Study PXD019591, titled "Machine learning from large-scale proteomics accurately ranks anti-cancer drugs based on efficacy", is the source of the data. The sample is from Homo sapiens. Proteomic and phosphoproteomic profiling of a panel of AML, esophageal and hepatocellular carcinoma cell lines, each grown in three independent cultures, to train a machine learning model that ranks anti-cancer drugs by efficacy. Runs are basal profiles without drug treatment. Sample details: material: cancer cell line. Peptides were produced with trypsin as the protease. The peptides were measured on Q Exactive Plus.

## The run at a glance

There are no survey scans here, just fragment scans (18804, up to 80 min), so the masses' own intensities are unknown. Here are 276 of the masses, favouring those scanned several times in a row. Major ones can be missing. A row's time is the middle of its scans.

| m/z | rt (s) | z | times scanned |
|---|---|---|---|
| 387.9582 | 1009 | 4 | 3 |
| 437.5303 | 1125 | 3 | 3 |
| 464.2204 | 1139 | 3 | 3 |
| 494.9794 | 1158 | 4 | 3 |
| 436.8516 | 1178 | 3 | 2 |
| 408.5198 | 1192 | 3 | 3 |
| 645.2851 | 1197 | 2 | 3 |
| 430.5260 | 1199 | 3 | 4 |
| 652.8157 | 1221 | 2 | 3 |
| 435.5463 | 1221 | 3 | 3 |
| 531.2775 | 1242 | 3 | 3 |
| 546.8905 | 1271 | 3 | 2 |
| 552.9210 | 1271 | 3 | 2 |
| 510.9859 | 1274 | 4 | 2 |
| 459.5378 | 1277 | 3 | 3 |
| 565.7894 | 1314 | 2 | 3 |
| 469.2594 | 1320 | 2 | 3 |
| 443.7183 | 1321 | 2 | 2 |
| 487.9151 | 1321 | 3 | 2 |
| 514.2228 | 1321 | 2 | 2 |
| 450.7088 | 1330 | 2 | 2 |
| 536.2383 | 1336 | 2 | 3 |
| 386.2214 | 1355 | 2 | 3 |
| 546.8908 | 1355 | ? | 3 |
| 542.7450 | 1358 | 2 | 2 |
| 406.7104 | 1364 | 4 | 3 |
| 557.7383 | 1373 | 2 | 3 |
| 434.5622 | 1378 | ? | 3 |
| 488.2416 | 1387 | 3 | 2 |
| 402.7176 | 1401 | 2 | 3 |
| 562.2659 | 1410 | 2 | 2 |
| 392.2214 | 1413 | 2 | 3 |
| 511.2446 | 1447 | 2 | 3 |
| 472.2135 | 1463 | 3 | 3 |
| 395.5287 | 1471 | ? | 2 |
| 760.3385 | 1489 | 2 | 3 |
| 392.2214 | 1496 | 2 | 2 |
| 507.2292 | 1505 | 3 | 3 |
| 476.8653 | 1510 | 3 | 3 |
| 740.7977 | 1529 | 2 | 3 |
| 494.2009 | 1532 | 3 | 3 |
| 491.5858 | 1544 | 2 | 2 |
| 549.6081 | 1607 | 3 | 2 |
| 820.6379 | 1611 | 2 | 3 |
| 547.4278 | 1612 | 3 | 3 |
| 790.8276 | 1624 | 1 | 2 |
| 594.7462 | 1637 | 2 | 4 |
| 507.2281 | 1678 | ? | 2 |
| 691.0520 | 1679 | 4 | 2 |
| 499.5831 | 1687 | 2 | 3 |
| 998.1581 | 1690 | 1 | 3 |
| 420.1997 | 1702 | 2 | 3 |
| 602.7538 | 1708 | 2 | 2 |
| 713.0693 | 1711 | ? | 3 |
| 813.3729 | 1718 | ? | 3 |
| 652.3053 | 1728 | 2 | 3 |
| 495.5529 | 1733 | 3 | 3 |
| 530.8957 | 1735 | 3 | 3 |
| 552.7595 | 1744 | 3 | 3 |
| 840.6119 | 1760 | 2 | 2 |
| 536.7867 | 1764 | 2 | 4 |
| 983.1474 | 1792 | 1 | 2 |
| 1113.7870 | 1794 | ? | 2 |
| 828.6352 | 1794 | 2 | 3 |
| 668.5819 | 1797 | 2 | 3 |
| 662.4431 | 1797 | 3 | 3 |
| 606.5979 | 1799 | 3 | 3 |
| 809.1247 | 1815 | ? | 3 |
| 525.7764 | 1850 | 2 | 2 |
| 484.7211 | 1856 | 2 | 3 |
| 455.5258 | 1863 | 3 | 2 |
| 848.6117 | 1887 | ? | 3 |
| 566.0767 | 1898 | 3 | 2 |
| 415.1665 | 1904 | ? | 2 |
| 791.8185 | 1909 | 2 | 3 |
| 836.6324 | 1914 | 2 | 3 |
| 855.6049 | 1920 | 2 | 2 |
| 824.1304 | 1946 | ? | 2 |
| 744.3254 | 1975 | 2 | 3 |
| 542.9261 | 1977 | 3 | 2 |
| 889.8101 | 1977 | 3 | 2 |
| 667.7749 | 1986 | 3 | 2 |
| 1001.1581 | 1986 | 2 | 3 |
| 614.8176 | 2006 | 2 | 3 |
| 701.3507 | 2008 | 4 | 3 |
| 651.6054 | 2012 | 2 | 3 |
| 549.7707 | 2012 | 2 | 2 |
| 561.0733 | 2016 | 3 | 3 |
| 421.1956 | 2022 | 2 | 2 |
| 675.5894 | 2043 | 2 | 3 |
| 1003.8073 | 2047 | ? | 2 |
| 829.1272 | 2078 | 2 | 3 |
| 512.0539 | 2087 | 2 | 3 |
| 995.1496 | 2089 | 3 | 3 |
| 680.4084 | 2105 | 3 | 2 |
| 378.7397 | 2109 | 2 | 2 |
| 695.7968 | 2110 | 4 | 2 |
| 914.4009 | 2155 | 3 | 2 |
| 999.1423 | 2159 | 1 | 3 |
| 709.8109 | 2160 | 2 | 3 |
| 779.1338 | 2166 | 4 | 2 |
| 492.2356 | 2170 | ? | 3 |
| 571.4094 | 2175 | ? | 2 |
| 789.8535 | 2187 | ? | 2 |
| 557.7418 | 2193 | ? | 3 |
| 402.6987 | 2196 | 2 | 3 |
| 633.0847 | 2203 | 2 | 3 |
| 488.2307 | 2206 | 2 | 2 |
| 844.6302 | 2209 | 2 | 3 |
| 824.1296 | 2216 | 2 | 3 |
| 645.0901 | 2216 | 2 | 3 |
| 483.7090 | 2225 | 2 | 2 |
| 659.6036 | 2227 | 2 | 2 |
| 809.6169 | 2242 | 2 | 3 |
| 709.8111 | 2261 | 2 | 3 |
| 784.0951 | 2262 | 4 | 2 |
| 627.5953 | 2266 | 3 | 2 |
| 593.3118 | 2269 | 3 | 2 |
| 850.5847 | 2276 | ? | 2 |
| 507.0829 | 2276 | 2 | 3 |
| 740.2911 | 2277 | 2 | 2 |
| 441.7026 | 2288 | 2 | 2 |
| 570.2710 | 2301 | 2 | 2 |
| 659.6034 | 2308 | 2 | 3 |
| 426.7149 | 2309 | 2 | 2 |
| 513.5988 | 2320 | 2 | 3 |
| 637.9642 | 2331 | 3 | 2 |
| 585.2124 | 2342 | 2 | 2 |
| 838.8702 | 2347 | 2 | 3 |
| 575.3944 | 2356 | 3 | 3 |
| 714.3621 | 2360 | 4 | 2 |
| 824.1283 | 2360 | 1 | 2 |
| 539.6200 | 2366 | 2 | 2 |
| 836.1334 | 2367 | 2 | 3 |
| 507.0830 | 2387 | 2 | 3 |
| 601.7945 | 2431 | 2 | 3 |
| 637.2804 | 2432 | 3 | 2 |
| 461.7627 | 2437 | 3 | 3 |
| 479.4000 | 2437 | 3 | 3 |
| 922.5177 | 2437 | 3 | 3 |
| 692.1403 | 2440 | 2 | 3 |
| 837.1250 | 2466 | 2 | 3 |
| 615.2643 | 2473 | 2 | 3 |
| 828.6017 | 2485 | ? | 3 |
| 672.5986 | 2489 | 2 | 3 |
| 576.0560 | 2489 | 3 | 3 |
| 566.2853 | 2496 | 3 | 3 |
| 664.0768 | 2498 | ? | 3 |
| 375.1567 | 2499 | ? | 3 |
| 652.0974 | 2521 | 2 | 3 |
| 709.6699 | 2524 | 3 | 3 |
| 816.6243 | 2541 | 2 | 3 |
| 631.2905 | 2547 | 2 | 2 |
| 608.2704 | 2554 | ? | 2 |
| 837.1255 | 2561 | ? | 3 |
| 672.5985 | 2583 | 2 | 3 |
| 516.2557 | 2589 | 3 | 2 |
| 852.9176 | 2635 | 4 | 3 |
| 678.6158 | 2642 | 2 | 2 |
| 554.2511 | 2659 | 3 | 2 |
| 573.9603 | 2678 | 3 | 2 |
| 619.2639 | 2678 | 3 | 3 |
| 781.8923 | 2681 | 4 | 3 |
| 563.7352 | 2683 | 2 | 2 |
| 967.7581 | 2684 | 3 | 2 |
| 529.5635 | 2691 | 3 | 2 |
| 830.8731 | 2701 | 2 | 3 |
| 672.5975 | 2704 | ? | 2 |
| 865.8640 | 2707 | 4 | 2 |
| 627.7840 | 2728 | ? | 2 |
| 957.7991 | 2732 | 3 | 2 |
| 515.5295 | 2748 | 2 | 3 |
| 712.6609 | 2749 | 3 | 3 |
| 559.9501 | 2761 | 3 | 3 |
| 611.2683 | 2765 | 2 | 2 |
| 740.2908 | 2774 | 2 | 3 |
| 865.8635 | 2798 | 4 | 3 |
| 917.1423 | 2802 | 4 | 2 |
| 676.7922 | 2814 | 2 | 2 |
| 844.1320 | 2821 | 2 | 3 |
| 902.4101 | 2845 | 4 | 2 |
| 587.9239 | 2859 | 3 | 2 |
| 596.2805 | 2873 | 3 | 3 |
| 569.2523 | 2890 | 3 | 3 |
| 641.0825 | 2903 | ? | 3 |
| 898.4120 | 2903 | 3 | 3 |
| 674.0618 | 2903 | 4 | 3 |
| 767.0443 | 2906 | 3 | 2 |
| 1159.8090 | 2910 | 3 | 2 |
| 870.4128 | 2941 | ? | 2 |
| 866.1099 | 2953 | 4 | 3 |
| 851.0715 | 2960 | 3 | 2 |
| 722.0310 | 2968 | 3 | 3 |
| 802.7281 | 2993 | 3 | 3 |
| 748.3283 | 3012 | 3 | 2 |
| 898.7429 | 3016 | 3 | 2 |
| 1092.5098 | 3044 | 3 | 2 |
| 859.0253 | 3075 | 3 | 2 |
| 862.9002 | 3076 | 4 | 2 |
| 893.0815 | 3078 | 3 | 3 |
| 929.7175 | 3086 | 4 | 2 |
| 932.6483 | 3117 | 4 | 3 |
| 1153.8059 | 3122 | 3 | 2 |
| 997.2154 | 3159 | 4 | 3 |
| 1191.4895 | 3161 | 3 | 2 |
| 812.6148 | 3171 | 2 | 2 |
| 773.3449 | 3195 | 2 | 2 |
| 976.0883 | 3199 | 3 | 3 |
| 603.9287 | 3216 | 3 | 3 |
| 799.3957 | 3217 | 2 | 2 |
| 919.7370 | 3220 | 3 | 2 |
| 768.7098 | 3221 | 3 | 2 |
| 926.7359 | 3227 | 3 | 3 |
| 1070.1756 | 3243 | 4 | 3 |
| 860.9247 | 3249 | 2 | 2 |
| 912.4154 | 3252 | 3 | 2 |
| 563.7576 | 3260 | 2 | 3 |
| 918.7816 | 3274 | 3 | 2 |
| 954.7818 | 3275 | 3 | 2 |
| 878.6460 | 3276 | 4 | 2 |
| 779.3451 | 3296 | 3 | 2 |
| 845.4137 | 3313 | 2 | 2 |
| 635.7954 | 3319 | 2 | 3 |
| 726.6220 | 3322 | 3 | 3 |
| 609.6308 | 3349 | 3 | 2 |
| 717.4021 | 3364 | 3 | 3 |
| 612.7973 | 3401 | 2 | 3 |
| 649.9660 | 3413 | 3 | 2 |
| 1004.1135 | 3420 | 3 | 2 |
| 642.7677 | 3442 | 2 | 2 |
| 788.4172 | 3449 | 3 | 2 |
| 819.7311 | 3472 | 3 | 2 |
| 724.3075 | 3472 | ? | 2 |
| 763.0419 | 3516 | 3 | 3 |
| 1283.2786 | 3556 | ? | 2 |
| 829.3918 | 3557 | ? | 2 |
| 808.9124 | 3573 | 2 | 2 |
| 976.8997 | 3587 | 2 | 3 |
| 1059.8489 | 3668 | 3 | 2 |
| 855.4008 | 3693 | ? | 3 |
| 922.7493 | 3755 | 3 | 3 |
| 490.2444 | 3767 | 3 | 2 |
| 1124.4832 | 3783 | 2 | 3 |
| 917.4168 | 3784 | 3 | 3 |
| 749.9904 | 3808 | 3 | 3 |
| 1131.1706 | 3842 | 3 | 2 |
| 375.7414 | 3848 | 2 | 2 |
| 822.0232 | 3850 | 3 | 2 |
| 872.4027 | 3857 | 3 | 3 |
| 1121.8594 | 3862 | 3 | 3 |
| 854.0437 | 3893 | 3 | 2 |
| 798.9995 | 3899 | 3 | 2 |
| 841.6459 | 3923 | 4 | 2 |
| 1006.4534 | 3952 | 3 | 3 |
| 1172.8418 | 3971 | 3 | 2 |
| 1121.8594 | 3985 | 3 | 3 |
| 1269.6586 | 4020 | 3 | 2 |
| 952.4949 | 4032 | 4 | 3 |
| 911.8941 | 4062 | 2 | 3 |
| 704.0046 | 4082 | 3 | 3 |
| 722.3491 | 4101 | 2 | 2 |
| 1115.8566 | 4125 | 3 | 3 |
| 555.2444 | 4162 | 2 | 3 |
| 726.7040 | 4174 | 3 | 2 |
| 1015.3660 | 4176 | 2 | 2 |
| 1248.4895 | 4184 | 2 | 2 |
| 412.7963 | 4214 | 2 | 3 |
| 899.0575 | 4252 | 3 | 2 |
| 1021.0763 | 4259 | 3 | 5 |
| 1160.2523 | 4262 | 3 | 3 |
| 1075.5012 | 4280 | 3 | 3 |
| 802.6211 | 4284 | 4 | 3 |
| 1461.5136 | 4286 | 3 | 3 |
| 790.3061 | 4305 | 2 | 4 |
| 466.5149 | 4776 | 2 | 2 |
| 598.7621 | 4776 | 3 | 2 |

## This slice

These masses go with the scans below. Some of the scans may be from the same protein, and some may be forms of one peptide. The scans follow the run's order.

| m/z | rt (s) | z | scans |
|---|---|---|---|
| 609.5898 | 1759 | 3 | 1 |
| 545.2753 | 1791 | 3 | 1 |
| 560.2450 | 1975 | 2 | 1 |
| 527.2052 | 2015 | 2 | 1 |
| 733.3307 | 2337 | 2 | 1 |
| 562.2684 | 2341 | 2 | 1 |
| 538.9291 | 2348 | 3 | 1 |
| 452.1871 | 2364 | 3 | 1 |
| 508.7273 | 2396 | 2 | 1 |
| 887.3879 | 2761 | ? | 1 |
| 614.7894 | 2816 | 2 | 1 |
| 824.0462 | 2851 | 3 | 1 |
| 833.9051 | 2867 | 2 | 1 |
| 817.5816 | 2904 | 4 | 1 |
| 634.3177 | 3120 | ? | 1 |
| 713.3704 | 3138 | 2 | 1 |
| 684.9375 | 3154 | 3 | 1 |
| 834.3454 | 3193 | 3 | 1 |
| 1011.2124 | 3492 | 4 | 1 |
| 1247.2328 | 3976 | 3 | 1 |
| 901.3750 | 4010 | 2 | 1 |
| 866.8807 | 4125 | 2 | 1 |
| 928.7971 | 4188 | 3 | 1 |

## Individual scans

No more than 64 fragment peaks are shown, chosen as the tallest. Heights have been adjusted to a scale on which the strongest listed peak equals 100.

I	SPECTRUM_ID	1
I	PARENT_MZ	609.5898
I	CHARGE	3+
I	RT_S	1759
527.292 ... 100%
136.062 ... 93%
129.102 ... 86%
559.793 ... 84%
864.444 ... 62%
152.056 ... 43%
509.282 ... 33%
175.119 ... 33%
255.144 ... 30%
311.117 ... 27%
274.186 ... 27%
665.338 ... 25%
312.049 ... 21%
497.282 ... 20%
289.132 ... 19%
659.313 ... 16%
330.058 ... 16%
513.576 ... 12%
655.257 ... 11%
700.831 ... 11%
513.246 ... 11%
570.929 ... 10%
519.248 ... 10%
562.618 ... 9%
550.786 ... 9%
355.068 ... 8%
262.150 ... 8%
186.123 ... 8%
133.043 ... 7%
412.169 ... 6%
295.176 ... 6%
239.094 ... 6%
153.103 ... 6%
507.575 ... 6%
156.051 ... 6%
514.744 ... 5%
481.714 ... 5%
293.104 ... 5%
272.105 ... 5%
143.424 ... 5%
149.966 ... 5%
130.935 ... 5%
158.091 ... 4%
Peak annotations: y1 at 175.119, y2 at 274.186, b2 at 311.117, y1-NH3 at 158.091, y5-H3PO4 at 527.292, y13-H3PO4(2+) at 659.313, b2-H2O at 293.104, imm(C(cam)) at 133.043
Peptide call: (+42.01)-MHTGGETSAC(+57.02)KPSS(+79.97)VR (low, 45%) / (+42.01)-MHTGGETSAC(+57.02)KPS(+79.97)SVR (very low, 35%)
Protein: Dual specificity tyrosine-phosphorylation-regulated kinase 1A (DYRK1A, Q13627), if the peptide is right

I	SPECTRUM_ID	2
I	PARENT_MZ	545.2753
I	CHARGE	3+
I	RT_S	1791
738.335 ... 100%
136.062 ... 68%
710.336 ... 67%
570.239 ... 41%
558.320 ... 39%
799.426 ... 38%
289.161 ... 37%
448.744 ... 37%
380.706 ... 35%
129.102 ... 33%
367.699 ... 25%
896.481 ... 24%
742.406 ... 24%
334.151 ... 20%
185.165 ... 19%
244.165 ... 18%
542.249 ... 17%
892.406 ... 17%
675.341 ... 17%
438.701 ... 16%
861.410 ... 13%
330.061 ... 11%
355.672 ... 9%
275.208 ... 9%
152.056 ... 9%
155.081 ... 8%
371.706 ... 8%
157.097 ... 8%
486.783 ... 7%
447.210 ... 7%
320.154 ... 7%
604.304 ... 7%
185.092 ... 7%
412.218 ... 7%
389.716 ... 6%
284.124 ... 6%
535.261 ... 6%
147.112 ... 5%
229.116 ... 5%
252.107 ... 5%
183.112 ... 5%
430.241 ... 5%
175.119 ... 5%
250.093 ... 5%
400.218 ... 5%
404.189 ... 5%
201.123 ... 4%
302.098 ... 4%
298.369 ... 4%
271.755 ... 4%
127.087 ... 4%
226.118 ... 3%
Peak annotations: y1 at 147.112, y2 at 275.208, y5 at 558.320, y7 at 742.406, y7(2+) at 371.706, y8 at 799.426, y8(2+) at 400.218, y9 at 896.481, y9(2+) at 448.744, b4 at 570.239, b5(2+) at 334.151, b6 at 738.335, b8 at 892.406, y1-H2O at 129.102, a4 at 542.249, a6 at 710.336, int PG-CO at 127.087, int PG at 155.081, int PS-CO at 157.097, int PS at 185.092, int APG at 226.118, int PAD at 284.124, int PADK at 412.218
Peptide call: Y(+79.97)RGLPAPGPSPADKK (high, 99%)
Protein: Actin nucleation-promoting factor WAS (WAS, P42768)

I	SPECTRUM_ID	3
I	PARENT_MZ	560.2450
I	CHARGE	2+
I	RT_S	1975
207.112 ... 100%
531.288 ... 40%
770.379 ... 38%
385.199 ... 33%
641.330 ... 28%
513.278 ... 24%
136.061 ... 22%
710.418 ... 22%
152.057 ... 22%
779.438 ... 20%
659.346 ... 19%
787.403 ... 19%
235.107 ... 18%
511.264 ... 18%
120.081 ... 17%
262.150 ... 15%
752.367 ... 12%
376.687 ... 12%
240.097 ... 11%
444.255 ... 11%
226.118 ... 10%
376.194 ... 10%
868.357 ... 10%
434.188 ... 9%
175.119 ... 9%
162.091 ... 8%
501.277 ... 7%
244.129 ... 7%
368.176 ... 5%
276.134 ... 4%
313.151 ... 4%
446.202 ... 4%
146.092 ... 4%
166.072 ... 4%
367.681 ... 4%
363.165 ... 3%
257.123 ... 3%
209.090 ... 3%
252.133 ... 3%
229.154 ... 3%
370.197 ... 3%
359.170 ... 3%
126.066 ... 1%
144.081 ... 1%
Peak annotations: y1 at 175.119, y2 at 262.150, b2 at 235.107, b3 at 363.165, y4-H3PO4 at 444.255, y5-H3PO4 at 531.288, y6-H3PO4 at 659.346, y7-H3PO4 at 787.403, y7-NH3 at 868.357, y7-H2O(2+) at 434.188, a2 at 207.112, parent-H3PO4(2+) at 511.264, int QQ at 257.123, int FQ at 276.134, imm(F) at 120.081
Peptide call: SFQQSS(+79.97)LSR (fairly high, 85%) / SFQQS(+79.97)SLSR (very low, 10%)
Protein: Matrin-3 (MATR3, P43243)

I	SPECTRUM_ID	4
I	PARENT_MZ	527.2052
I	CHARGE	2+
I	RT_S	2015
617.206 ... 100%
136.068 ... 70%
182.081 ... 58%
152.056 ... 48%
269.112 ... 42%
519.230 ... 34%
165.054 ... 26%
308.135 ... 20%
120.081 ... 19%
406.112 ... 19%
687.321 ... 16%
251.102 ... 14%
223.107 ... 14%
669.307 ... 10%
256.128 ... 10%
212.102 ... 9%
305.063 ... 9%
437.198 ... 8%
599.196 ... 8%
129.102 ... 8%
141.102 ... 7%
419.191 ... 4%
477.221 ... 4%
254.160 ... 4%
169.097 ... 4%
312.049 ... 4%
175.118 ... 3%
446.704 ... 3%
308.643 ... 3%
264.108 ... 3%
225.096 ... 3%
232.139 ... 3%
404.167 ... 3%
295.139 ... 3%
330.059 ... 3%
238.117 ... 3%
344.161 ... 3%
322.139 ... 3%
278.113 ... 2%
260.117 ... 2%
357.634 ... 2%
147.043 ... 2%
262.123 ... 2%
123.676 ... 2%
Peak annotations: y1 at 182.081, y2 at 269.112, y4 at 437.198, b2 at 225.096, b3 at 406.112, b5 at 617.206, b6(2+) at 357.634, y2-H2O at 251.102, y3-H2O at 322.139, y4-H2O at 419.191, b3-H3PO4 at 308.135, b5-H3PO4 at 519.230, b5-H2O at 599.196, b5-H3PO4(2+) at 260.117, b6-H3PO4(2+) at 308.643, b7-H3PO4 at 687.321, b7-H3PO4(2+) at 344.161, int PA-CO at 141.102, int PA at 169.097, int PN at 212.102, int PAS-H2O at 238.117, int PAS at 256.128
Peptide call: SHT(+79.97)PNPASY (medium, 75%) / S(+79.97)HTPNPASY (very low, 25%)
Protein: PAN2-PAN3 deadenylation complex subunit PAN3 (PAN3, Q58A45)

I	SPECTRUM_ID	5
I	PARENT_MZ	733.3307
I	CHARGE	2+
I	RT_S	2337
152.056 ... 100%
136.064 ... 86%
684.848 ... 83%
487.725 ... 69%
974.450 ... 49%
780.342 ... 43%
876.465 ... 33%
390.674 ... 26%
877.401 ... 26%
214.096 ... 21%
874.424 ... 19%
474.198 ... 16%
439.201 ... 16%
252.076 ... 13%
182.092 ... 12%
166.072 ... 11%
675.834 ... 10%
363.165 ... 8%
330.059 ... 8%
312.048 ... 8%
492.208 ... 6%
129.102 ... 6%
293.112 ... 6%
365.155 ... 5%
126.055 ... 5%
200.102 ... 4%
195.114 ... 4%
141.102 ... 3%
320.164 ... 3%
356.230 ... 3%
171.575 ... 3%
Peak annotations: y6 at 780.342, y6(2+) at 390.674, y7 at 877.401, y7(2+) at 439.201, y8 at 974.450, y8(2+) at 487.725, b2 at 200.102, b3 at 363.165, b4 at 492.208, b2-H2O at 182.092, b4-H2O at 474.198
Peptide call: QAYEPPPPPAY(+79.97)R (fairly high, 90%)
Protein: Thyroid receptor-interacting protein 6 (TRIP6, Q15654)

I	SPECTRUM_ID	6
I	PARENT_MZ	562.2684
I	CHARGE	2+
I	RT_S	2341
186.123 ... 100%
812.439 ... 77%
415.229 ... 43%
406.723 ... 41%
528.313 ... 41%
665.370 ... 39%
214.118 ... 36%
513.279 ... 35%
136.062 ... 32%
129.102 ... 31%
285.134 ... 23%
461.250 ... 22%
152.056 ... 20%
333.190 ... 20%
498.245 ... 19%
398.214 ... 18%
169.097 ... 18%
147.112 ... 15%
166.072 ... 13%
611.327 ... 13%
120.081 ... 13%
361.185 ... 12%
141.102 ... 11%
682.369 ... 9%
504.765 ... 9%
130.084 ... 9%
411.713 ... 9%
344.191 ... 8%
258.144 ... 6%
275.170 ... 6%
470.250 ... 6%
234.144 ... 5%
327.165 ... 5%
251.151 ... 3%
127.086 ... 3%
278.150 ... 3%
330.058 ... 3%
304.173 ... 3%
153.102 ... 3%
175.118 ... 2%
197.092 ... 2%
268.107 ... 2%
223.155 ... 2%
Peak annotations: y1 at 147.112, y2 at 275.170, b2 at 214.118, b3 at 361.185, b4 at 498.245, b5 at 611.327, b6 at 682.369, y1-H2O at 129.102, y1-NH3 at 130.084, y2-NH3 at 258.144, y3-H3PO4 at 344.191, y4-H3PO4 at 415.229, y5-H3PO4 at 528.313, y6-H3PO4 at 665.370, y7-H3PO4 at 812.439, y7-H3PO4(2+) at 406.723, b2-NH3 at 197.092, a2 at 186.123, a3 at 333.190, a4 at 470.250, parent-H3PO4(2+) at 513.279, int HI-CO at 223.155, int HI at 251.151, int FH at 285.134, int FHI at 398.214, imm(F) at 120.081
Peptide call: NVFHIAS(+79.97)QK (high, 99%)
Protein: Ribosomal biogenesis factor (RBIS, Q8N0T1)

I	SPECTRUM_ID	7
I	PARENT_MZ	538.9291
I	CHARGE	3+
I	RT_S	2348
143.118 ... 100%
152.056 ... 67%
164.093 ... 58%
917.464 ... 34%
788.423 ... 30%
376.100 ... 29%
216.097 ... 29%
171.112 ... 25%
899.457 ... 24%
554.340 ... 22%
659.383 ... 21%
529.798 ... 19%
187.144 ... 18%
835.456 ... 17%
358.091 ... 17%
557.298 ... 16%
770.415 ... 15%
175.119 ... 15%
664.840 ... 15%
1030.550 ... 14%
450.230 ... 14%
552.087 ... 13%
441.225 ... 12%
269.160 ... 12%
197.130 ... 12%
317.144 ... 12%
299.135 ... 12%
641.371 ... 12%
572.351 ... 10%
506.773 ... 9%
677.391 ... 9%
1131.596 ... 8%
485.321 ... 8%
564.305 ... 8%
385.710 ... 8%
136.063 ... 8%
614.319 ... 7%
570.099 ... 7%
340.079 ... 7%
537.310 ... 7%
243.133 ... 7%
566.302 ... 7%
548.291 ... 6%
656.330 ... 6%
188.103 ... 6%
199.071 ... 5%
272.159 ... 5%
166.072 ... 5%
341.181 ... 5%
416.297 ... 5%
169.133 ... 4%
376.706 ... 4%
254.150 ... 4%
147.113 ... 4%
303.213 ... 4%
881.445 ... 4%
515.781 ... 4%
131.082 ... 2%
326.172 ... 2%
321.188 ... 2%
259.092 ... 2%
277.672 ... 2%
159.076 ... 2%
Peak annotations: y1 at 175.119, y2 at 303.213, y3 at 416.297, b2 at 171.112, b3 at 272.159, y4-H3PO4 at 485.321, y5-H3PO4 at 572.351, y6-H3PO4 at 659.383, y7-H3PO4 at 788.423, y8-H3PO4 at 917.464, y9-H3PO4 at 1030.550, y9-H3PO4(2+) at 515.781, y10-H3PO4 at 1131.596, y10-H3PO4(2+) at 566.302, b3-H2O at 254.150, a2 at 143.118, int TNT-H2O at 299.135, int TNT at 317.144
Peptide call: GITNTLEESSS(+79.97)LKR (fairly high, 85%) / GITNTLEESS(+79.97)SLKR (very low, 15%)
Protein: DNA excision repair protein ERCC-5 (ERCC5, P28715)

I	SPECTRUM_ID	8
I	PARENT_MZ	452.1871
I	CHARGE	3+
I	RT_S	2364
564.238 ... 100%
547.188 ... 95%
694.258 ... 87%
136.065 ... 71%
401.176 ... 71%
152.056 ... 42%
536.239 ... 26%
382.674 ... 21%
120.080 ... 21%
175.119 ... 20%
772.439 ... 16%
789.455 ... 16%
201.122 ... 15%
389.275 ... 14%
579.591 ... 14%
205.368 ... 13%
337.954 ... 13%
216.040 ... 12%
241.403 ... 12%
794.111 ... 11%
Peak annotations: y1 at 175.119, y3 at 547.188, y4 at 694.258, b3 at 401.176, b4 at 564.238, imm(F) at 120.080, imm(Y(ph)) at 216.040
Peptide call: ERDYPFY(+79.97)ER (high, 99%)
Protein: RNA-binding protein 15 (RBM15, Q96T37)

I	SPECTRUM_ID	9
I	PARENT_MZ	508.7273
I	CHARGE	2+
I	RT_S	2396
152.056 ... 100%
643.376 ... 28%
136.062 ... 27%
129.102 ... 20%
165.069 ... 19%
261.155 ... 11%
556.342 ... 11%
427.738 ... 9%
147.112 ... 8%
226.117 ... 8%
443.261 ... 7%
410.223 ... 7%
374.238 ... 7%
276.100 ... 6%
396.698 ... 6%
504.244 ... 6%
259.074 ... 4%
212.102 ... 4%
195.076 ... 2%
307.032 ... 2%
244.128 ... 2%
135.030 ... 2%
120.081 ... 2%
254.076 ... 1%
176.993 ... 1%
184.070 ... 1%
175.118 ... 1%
Peak annotations: y1 at 147.112, y2 at 261.155, y3 at 374.238, b2 at 276.100, y1-H2O at 129.102, y2-NH3 at 244.128, y4-H3PO4 at 443.261, y5-H3PO4 at 556.342, y6-H3PO4 at 643.376, b2-CH4SO at 212.102, b2-NH3 at 259.074
Peptide call: M(+15.99)QSLS(+79.97)LNK (fairly high, 95%)
Protein: 28 kDa heat- and acid-stable phosphoprotein (PDAP1, Q13442)

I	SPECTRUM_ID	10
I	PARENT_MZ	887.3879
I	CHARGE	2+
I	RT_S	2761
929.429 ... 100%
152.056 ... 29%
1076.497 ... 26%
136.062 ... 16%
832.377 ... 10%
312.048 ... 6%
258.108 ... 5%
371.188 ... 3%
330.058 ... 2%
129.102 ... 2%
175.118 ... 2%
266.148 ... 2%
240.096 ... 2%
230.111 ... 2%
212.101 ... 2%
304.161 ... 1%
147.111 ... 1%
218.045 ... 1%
Peak annotations: y1 at 175.118, y2 at 304.161, y7 at 832.377, y8 at 929.429, y9 at 1076.497, b3-H3PO4 at 258.108, b4-H3PO4 at 371.188, int TQ-H2O at 212.101, int TQ at 230.111
Peptide call: TSS(+79.97)LTQFPPSQSEER (low, 45%) / TS(+79.97)SLTQFPPSQSEER (very low, 30%) / T(+79.97)SSLTQFPPSQSEER (very low, 15%) / TSSLT(+79.97)QFPPSQSEER (very low, 10%)
Protein: Ran-binding protein 3 (RANBP3, Q9H6Z4)

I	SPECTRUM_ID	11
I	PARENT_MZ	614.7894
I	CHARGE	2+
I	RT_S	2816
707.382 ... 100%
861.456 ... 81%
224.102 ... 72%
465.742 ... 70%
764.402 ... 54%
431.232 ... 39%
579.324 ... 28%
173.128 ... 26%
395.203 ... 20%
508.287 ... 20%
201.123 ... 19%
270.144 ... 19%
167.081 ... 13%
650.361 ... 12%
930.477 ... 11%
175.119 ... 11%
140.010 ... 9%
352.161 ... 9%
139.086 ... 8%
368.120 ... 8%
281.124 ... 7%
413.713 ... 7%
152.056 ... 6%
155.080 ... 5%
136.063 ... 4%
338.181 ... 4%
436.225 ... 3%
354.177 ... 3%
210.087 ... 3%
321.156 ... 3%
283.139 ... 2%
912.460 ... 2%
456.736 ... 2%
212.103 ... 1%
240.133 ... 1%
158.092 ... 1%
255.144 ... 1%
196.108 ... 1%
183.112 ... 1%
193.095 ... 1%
Peak annotations: y1 at 175.119, y2 at 338.181, y3 at 395.203, y4 at 508.287, y5 at 579.324, y6 at 650.361, y7 at 707.382, y8 at 764.402, y9 at 861.456, y9(2+) at 431.232, b2 at 201.123, b3 at 368.120, y1-NH3 at 158.092, y2-NH3 at 321.156, y10-H3PO4 at 930.477, y10-H3PO4(2+) at 465.742, b2-H2O at 183.112, b3-H3PO4 at 270.144, a2 at 173.128, int PG at 155.080, int PGG at 212.103, int PGGA at 283.139, int PGGAA at 354.177
Peptide call: SLS(+79.97)PGGAALGYR (high, 99%)
Protein: RNA-binding protein 15 (RBM15, Q96T37)

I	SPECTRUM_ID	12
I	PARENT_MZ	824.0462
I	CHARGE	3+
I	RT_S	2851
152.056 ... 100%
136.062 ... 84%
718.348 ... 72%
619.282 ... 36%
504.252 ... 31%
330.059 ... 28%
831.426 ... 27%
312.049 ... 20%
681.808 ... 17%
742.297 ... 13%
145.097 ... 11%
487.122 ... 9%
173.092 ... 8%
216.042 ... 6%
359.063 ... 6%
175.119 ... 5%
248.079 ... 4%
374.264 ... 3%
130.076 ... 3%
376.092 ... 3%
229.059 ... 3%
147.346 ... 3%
Peak annotations: y1 at 175.119, y4 at 504.252, y5 at 619.282, y6 at 718.348, y7 at 831.426, b2 at 173.092, a2 at 145.097
Peptide call: TATQTGHT(+79.97)LLEDYQIVDNSQR (very low, 30%) / TAT(+79.97)QTGHTLLEDYQIVDNSQR (very low, 25%) / TATQT(+79.97)GHTLLEDYQIVDNSQR (very low, 20%) / TATQTGHTLLEDY(+79.97)QIVDNSQR (very low, 5%)
Protein: Spartin (SPART, Q8N0X7)

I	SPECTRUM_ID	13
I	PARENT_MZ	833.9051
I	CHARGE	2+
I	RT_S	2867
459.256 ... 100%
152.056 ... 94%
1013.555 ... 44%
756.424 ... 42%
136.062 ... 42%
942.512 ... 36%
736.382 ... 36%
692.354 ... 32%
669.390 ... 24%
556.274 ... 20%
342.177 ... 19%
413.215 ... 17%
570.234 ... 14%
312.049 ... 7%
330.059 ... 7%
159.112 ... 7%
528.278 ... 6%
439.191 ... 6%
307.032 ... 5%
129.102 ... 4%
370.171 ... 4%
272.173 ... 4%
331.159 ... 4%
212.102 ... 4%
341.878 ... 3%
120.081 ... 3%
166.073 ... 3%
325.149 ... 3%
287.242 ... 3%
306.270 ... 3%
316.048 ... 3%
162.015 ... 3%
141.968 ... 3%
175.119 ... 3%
Peak annotations: y5 at 459.256, y7 at 669.390, y8 at 756.424, y10 at 942.512, y11 at 1013.555, y1-H2O at 129.102, y15-NH3(2+) at 692.354, b6-H3PO4 at 556.274
Peptide call: S(+79.97)VSSNVASVSPIPAGSK (medium, 65%) / SVS(+79.97)SNVASVSPIPAGSK (very low, 10%) / SVSS(+79.97)NVASVSPIPAGSK (very low, 10%)
Protein: Cytoplasmic dynein 1 light intermediate chain 1 (DYNC1LI1, Q9Y6G9)

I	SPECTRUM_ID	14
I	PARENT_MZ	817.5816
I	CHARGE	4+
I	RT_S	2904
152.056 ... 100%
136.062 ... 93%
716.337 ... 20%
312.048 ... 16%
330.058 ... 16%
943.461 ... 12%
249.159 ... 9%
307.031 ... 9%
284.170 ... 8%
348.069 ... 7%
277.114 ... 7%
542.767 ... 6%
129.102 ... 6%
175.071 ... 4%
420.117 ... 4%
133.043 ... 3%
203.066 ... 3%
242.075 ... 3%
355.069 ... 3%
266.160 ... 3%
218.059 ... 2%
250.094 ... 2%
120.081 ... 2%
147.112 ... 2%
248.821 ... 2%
Peak annotations: y1 at 147.112, y2 at 284.170, y6 at 716.337, y8 at 943.461, b2 at 203.066, b4 at 420.117, y1-H2O at 129.102, y2-H2O at 266.160, b3-H2O at 242.075, a2 at 175.071, imm(C(cam)) at 133.043
Peptide call: DSGC(+57.02)YIS(+79.97)SGNSDNGKEDLESENLSDMVHK (very low, 15%) / DSGC(+57.02)YISSGNS(+79.97)DNGKEDLESENLSDMVHK (very low, 15%) / DSGC(+57.02)YISS(+79.97)GNSDNGKEDLESENLSDMVHK (very low, 10%) / DSGC(+57.02)YISSGNSDNGKEDLES(+79.97)ENLSDMVHK (very low, 10%)
Protein: SAM domain-containing protein SAMSN-1 (SAMSN1, Q9NSI8), if the peptide is right

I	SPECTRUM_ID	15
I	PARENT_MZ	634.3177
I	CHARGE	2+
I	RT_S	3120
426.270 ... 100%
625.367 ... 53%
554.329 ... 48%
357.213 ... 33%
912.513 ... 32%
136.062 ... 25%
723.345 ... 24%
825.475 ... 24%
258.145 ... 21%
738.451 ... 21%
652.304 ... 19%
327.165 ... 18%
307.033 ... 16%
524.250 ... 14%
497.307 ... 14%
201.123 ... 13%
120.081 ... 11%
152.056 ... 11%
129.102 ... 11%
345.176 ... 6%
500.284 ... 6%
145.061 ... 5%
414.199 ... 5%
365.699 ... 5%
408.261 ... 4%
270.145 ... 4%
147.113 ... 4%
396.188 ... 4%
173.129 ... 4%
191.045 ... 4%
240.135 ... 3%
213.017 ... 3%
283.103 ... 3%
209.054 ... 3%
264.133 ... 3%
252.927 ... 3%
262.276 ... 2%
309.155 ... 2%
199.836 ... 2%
Peak annotations: y1 at 147.113, y4 at 524.250, y6 at 652.304, y7 at 723.345, b2 at 145.061, b3 at 258.145, b4 at 345.176, y1-H2O at 129.102, y4-H3PO4 at 426.270, y5-H3PO4 at 497.307, y6-H3PO4 at 554.329, y7-H3PO4 at 625.367, y8-H3PO4 at 738.451, y9-H3PO4 at 825.475, y10-H3PO4 at 912.513, b3-H2O at 240.135, b4-H2O at 327.165, b5-H2O at 414.199, int LS-CO at 173.129, int LS at 201.123
Peptide call: SGLSSLAGAPS(+79.97)LK (high, 99%)
Protein: Centrosomal protein 43 (CEP43, O95684)

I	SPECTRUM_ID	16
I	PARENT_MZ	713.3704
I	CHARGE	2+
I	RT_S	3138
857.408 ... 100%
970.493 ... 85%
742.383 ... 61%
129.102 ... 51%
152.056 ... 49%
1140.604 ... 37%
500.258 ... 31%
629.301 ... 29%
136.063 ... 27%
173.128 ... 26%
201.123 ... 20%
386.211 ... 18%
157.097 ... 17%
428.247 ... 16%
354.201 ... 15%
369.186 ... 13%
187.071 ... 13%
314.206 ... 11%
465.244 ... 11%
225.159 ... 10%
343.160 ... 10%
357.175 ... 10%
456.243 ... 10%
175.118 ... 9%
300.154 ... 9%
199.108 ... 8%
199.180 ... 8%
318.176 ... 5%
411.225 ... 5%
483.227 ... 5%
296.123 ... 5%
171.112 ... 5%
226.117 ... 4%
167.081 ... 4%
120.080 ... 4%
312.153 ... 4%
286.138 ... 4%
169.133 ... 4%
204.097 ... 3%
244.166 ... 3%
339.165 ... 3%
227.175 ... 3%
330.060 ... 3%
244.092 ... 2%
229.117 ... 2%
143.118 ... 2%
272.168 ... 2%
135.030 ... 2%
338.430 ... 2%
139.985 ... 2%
Peak annotations: y1 at 175.118, y3 at 386.211, y4 at 500.258, y5 at 629.301, y6 at 742.383, y7 at 857.408, y8 at 970.493, y10 at 1140.604, b2 at 157.097, b3 at 286.138, b4 at 343.160, b5 at 456.243, y3-NH3 at 369.186, y4-NH3 at 483.227, a2 at 129.102, a5 at 428.247, int GL-CO at 143.118, int GL at 171.112, int EG at 187.071, int LI-CO at 199.180, int VE-CO at 201.123, int LI at 227.175, int VE at 229.117, int EN at 244.092, int EGL at 300.154, int IEN-H2O at 339.165, int IEN at 357.175
Peptide call: GVEGLIDIENPNR (high, 99%)
Protein: 28 kDa heat- and acid-stable phosphoprotein (PDAP1, Q13442)

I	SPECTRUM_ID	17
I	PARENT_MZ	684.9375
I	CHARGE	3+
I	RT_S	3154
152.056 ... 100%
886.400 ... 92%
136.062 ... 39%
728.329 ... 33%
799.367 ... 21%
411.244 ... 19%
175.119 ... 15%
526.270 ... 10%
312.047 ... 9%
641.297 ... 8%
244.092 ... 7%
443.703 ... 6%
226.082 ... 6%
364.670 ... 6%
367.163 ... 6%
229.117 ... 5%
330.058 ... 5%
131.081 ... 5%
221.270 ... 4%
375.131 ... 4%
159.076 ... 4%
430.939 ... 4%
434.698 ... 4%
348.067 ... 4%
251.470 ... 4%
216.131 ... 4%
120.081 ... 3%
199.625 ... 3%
Peak annotations: y1 at 175.119, y3 at 411.244, y4 at 526.270, y5 at 641.297, y6 at 728.329, y6(2+) at 364.670, y7 at 799.367, y8 at 886.400, y8(2+) at 443.703, y8-H2O(2+) at 434.698, b3-H3PO4 at 244.092, b4-H3PO4 at 375.131, int SA-CO at 131.081, int SA at 159.076, int ID at 229.117
Peptide call: SSS(+79.97)MS(+79.97)SIDLVSASDDVHR (very low, 15%) / SSS(+79.97)MSS(+79.97)IDLVSASDDVHR (very low, 15%) / SS(+79.97)SMS(+79.97)SIDLVSASDDVHR (very low, 15%) / SS(+79.97)SMSS(+79.97)IDLVSASDDVHR (very low, 15%)
Protein: Ceramide transfer protein (CERT1, Q9Y5P4), if the peptide is right

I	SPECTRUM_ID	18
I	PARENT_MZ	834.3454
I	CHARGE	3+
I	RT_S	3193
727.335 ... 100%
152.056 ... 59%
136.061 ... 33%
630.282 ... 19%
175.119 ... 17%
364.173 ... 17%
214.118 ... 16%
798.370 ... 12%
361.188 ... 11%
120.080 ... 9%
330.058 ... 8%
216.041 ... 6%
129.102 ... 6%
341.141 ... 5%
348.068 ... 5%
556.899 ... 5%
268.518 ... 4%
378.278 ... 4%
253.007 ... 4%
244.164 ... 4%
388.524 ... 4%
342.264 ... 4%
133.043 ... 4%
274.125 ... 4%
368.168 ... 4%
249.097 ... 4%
Peak annotations: y1 at 175.119, y6 at 630.282, y7 at 727.335, y7(2+) at 364.173, y8 at 798.370, b2 at 214.118, b3 at 361.188, imm(F) at 120.080, imm(C(cam)) at 133.043, imm(Y(ph)) at 216.041
Peptide call: VNFC(+57.02)PLPSEQC(+57.02)Y(+79.97)QAPGGPEDR (medium, 70%) / VNFC(+57.02)PLPS(+79.97)EQC(+57.02)YQAPGGPEDR (very low, 20%)
Protein: Thyroid receptor-interacting protein 6 (TRIP6, Q15654)

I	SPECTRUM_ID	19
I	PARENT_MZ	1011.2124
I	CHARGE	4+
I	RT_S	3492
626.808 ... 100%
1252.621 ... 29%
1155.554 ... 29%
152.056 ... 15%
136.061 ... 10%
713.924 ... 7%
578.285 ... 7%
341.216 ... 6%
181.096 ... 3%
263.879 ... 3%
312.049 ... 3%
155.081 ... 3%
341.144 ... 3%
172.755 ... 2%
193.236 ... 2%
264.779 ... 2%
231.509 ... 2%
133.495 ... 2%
Peak annotations: nothing assigned
Peptide call: not identified

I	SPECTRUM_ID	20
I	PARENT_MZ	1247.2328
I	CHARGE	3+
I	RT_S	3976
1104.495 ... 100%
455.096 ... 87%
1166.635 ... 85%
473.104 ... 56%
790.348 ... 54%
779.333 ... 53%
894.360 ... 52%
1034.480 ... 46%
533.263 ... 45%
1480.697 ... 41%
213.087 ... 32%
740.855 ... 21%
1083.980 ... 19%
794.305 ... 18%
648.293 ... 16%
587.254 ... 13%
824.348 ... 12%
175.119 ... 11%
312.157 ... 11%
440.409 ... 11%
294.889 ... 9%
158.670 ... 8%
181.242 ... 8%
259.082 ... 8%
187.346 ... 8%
Peak annotations: y1 at 175.119, y4 at 533.263, y5 at 648.293, y6 at 779.333, y7 at 894.360, y9 at 1104.495, b11 at 1166.635, y13-H3PO4 at 1480.697, y13-H3PO4(2+) at 740.855, y14-H3PO4(2+) at 824.348, int PD at 213.087, int VPD at 312.157
Peptide call: LAALKDEPQTVPDVPSFGES(+79.97)PPLS(+79.97)PIDMDTQER (medium, 80%) / LAALKDEPQTVPDVPS(+79.97)FGESPPLS(+79.97)PIDMDTQER (very low, 5%)
Protein: Transcription factor JunD (JUND, P17535)

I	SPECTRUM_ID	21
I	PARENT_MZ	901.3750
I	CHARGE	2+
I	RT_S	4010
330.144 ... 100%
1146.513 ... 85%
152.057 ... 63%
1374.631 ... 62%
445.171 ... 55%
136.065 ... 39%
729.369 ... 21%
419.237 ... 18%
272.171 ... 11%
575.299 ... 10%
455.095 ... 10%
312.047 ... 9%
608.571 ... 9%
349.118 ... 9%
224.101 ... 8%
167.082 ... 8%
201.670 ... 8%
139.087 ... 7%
Peak annotations: y2 at 272.171, y3 at 419.237, y5 at 729.369, y9 at 1146.513, y11 at 1374.631, b2-H3PO4 at 167.082, b3-H3PO4 at 330.144, b4-H3PO4 at 445.171
Peptide call: S(+79.97)PYDISNTDYFFPR (high, 99%)
Protein: Interleukin-6 receptor subunit alpha (IL6R, P08887)

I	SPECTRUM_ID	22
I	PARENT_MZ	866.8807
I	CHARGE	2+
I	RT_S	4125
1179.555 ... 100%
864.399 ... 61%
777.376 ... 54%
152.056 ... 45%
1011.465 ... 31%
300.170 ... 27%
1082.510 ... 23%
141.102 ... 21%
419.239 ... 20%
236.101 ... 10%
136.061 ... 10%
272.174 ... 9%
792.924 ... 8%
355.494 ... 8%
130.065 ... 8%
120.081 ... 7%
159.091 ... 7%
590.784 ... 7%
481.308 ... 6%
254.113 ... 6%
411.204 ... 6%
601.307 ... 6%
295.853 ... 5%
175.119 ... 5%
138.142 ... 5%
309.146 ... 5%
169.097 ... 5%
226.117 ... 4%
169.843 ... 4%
Peak annotations: y1 at 175.119, y3 at 419.239, y6 at 777.376, y7 at 864.399, y8 at 1011.465, y9 at 1082.510, y10 at 1179.555, b2 at 300.170, a2 at 272.174, int PA-CO at 141.102, int PA at 169.097, imm(F) at 120.081, imm(W) at 159.091
Peptide call: LWSS(+79.97)PAFSPTC(+57.02)PFR (medium, 75%) / LWS(+79.97)SPAFSPTC(+57.02)PFR (very low, 25%)
Protein: C-myc promoter-binding protein (DENND4A, Q7Z401)

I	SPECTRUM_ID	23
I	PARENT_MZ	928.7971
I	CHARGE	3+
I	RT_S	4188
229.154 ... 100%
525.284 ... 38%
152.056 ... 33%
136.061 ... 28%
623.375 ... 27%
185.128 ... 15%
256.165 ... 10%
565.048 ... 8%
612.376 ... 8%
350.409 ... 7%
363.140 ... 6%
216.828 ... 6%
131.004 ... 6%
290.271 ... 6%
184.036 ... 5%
Peak annotations: y2 at 229.154, y6 at 623.375, b2 at 185.128, b3 at 256.165, b6 at 612.376, b10-H3PO4(2+) at 525.284
Peptide call: LAALKDEPQT(+79.97)VPDVPSFGESPPLSPI (very low, 35%) / LAALKDEPQTVPDVPSFGES(+79.97)PPLSPI (very low, 15%) / LAALKDEPQTVPDVPS(+79.97)FGESPPLSPI (very low, 5%)
Protein: Transcription factor JunD (JUND, P17535), if the peptide is right

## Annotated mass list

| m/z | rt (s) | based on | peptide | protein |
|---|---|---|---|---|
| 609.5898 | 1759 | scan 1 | (+42.01)-MHTGGETSAC(+57.02)KPSS(+79.97)VR (only a guess) | DYRK1A, if the peptide is right |
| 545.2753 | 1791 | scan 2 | Y(+79.97)RGLPAPGPSPADKK | WAS |
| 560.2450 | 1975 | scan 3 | SFQQSS(+79.97)LSR (site uncertain) | MATR3 |
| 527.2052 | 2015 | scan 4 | SHT(+79.97)PNPASY (site uncertain) | PAN3 |
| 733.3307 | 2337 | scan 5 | QAYEPPPPPAY(+79.97)R | TRIP6 |
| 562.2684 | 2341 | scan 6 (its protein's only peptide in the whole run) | NVFHIAS(+79.97)QK | RBIS (rests on one peptide) |
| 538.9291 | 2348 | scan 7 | GITNTLEESSS(+79.97)LKR (site uncertain) | ERCC5 |
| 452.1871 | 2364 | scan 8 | ERDYPFY(+79.97)ER | RBM15 |
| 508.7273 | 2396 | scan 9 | M(+15.99)QSLS(+79.97)LNK | PDAP1 |
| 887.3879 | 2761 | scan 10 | TSS(+79.97)LTQFPPSQSEER (site uncertain) | RANBP3 |
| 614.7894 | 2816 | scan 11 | SLS(+79.97)PGGAALGYR | RBM15 |
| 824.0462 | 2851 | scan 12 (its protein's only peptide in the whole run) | TATQTGHT(+79.97)LLEDYQIVDNSQR (site uncertain) | SPART (rests on one peptide) |
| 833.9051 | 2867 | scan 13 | S(+79.97)VSSNVASVSPIPAGSK (site uncertain) | DYNC1LI1 |
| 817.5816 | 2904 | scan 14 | DSGC(+57.02)YIS(+79.97)SGNSDNGKEDLESENLSDMVHK (only a guess) | SAMSN1, if the peptide is right |
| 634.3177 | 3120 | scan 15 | SGLSSLAGAPS(+79.97)LK | CEP43 |
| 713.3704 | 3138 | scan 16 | GVEGLIDIENPNR | PDAP1 |
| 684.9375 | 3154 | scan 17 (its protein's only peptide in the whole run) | SSS(+79.97)MS(+79.97)SIDLVSASDDVHR (only a guess) | CERT1, if the peptide is right (rests on one peptide) |
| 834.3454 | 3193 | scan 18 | VNFC(+57.02)PLPSEQC(+57.02)Y(+79.97)QAPGGPEDR (site uncertain) | TRIP6 |
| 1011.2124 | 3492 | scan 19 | unknown | - |
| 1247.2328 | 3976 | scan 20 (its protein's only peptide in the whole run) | LAALKDEPQTVPDVPSFGES(+79.97)PPLS(+79.97)PIDMDTQER (site uncertain) | JUND (rests on one peptide) |
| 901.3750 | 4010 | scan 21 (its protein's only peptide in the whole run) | S(+79.97)PYDISNTDYFFPR | IL6R (rests on one peptide) |
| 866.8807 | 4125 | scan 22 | LWSS(+79.97)PAFSPTC(+57.02)PFR (site uncertain) | DENND4A |
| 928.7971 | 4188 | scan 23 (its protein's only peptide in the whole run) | LAALKDEPQT(+79.97)VPDVPSFGESPPLSPI (only a guess) | JUND, if the peptide is right (rests on one peptide) |

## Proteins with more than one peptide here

- Scans 5 and 18: 2 peptides of Thyroid receptor-interacting protein 6 (TRIP6, Q15654). These scans cover residues 44-64 and 121-132 of its 476 residues.
- Scans 8 and 11: 2 peptides of RNA-binding protein 15 (RBM15, Q96T37). These scans cover residues 292-303 and 330-338 of its 977 residues.
- Scans 9 and 16: 2 peptides of 28 kDa heat- and acid-stable phosphoprotein (PDAP1, Q13442). These scans cover residues 76-88 and 174-181 of its 181 residues.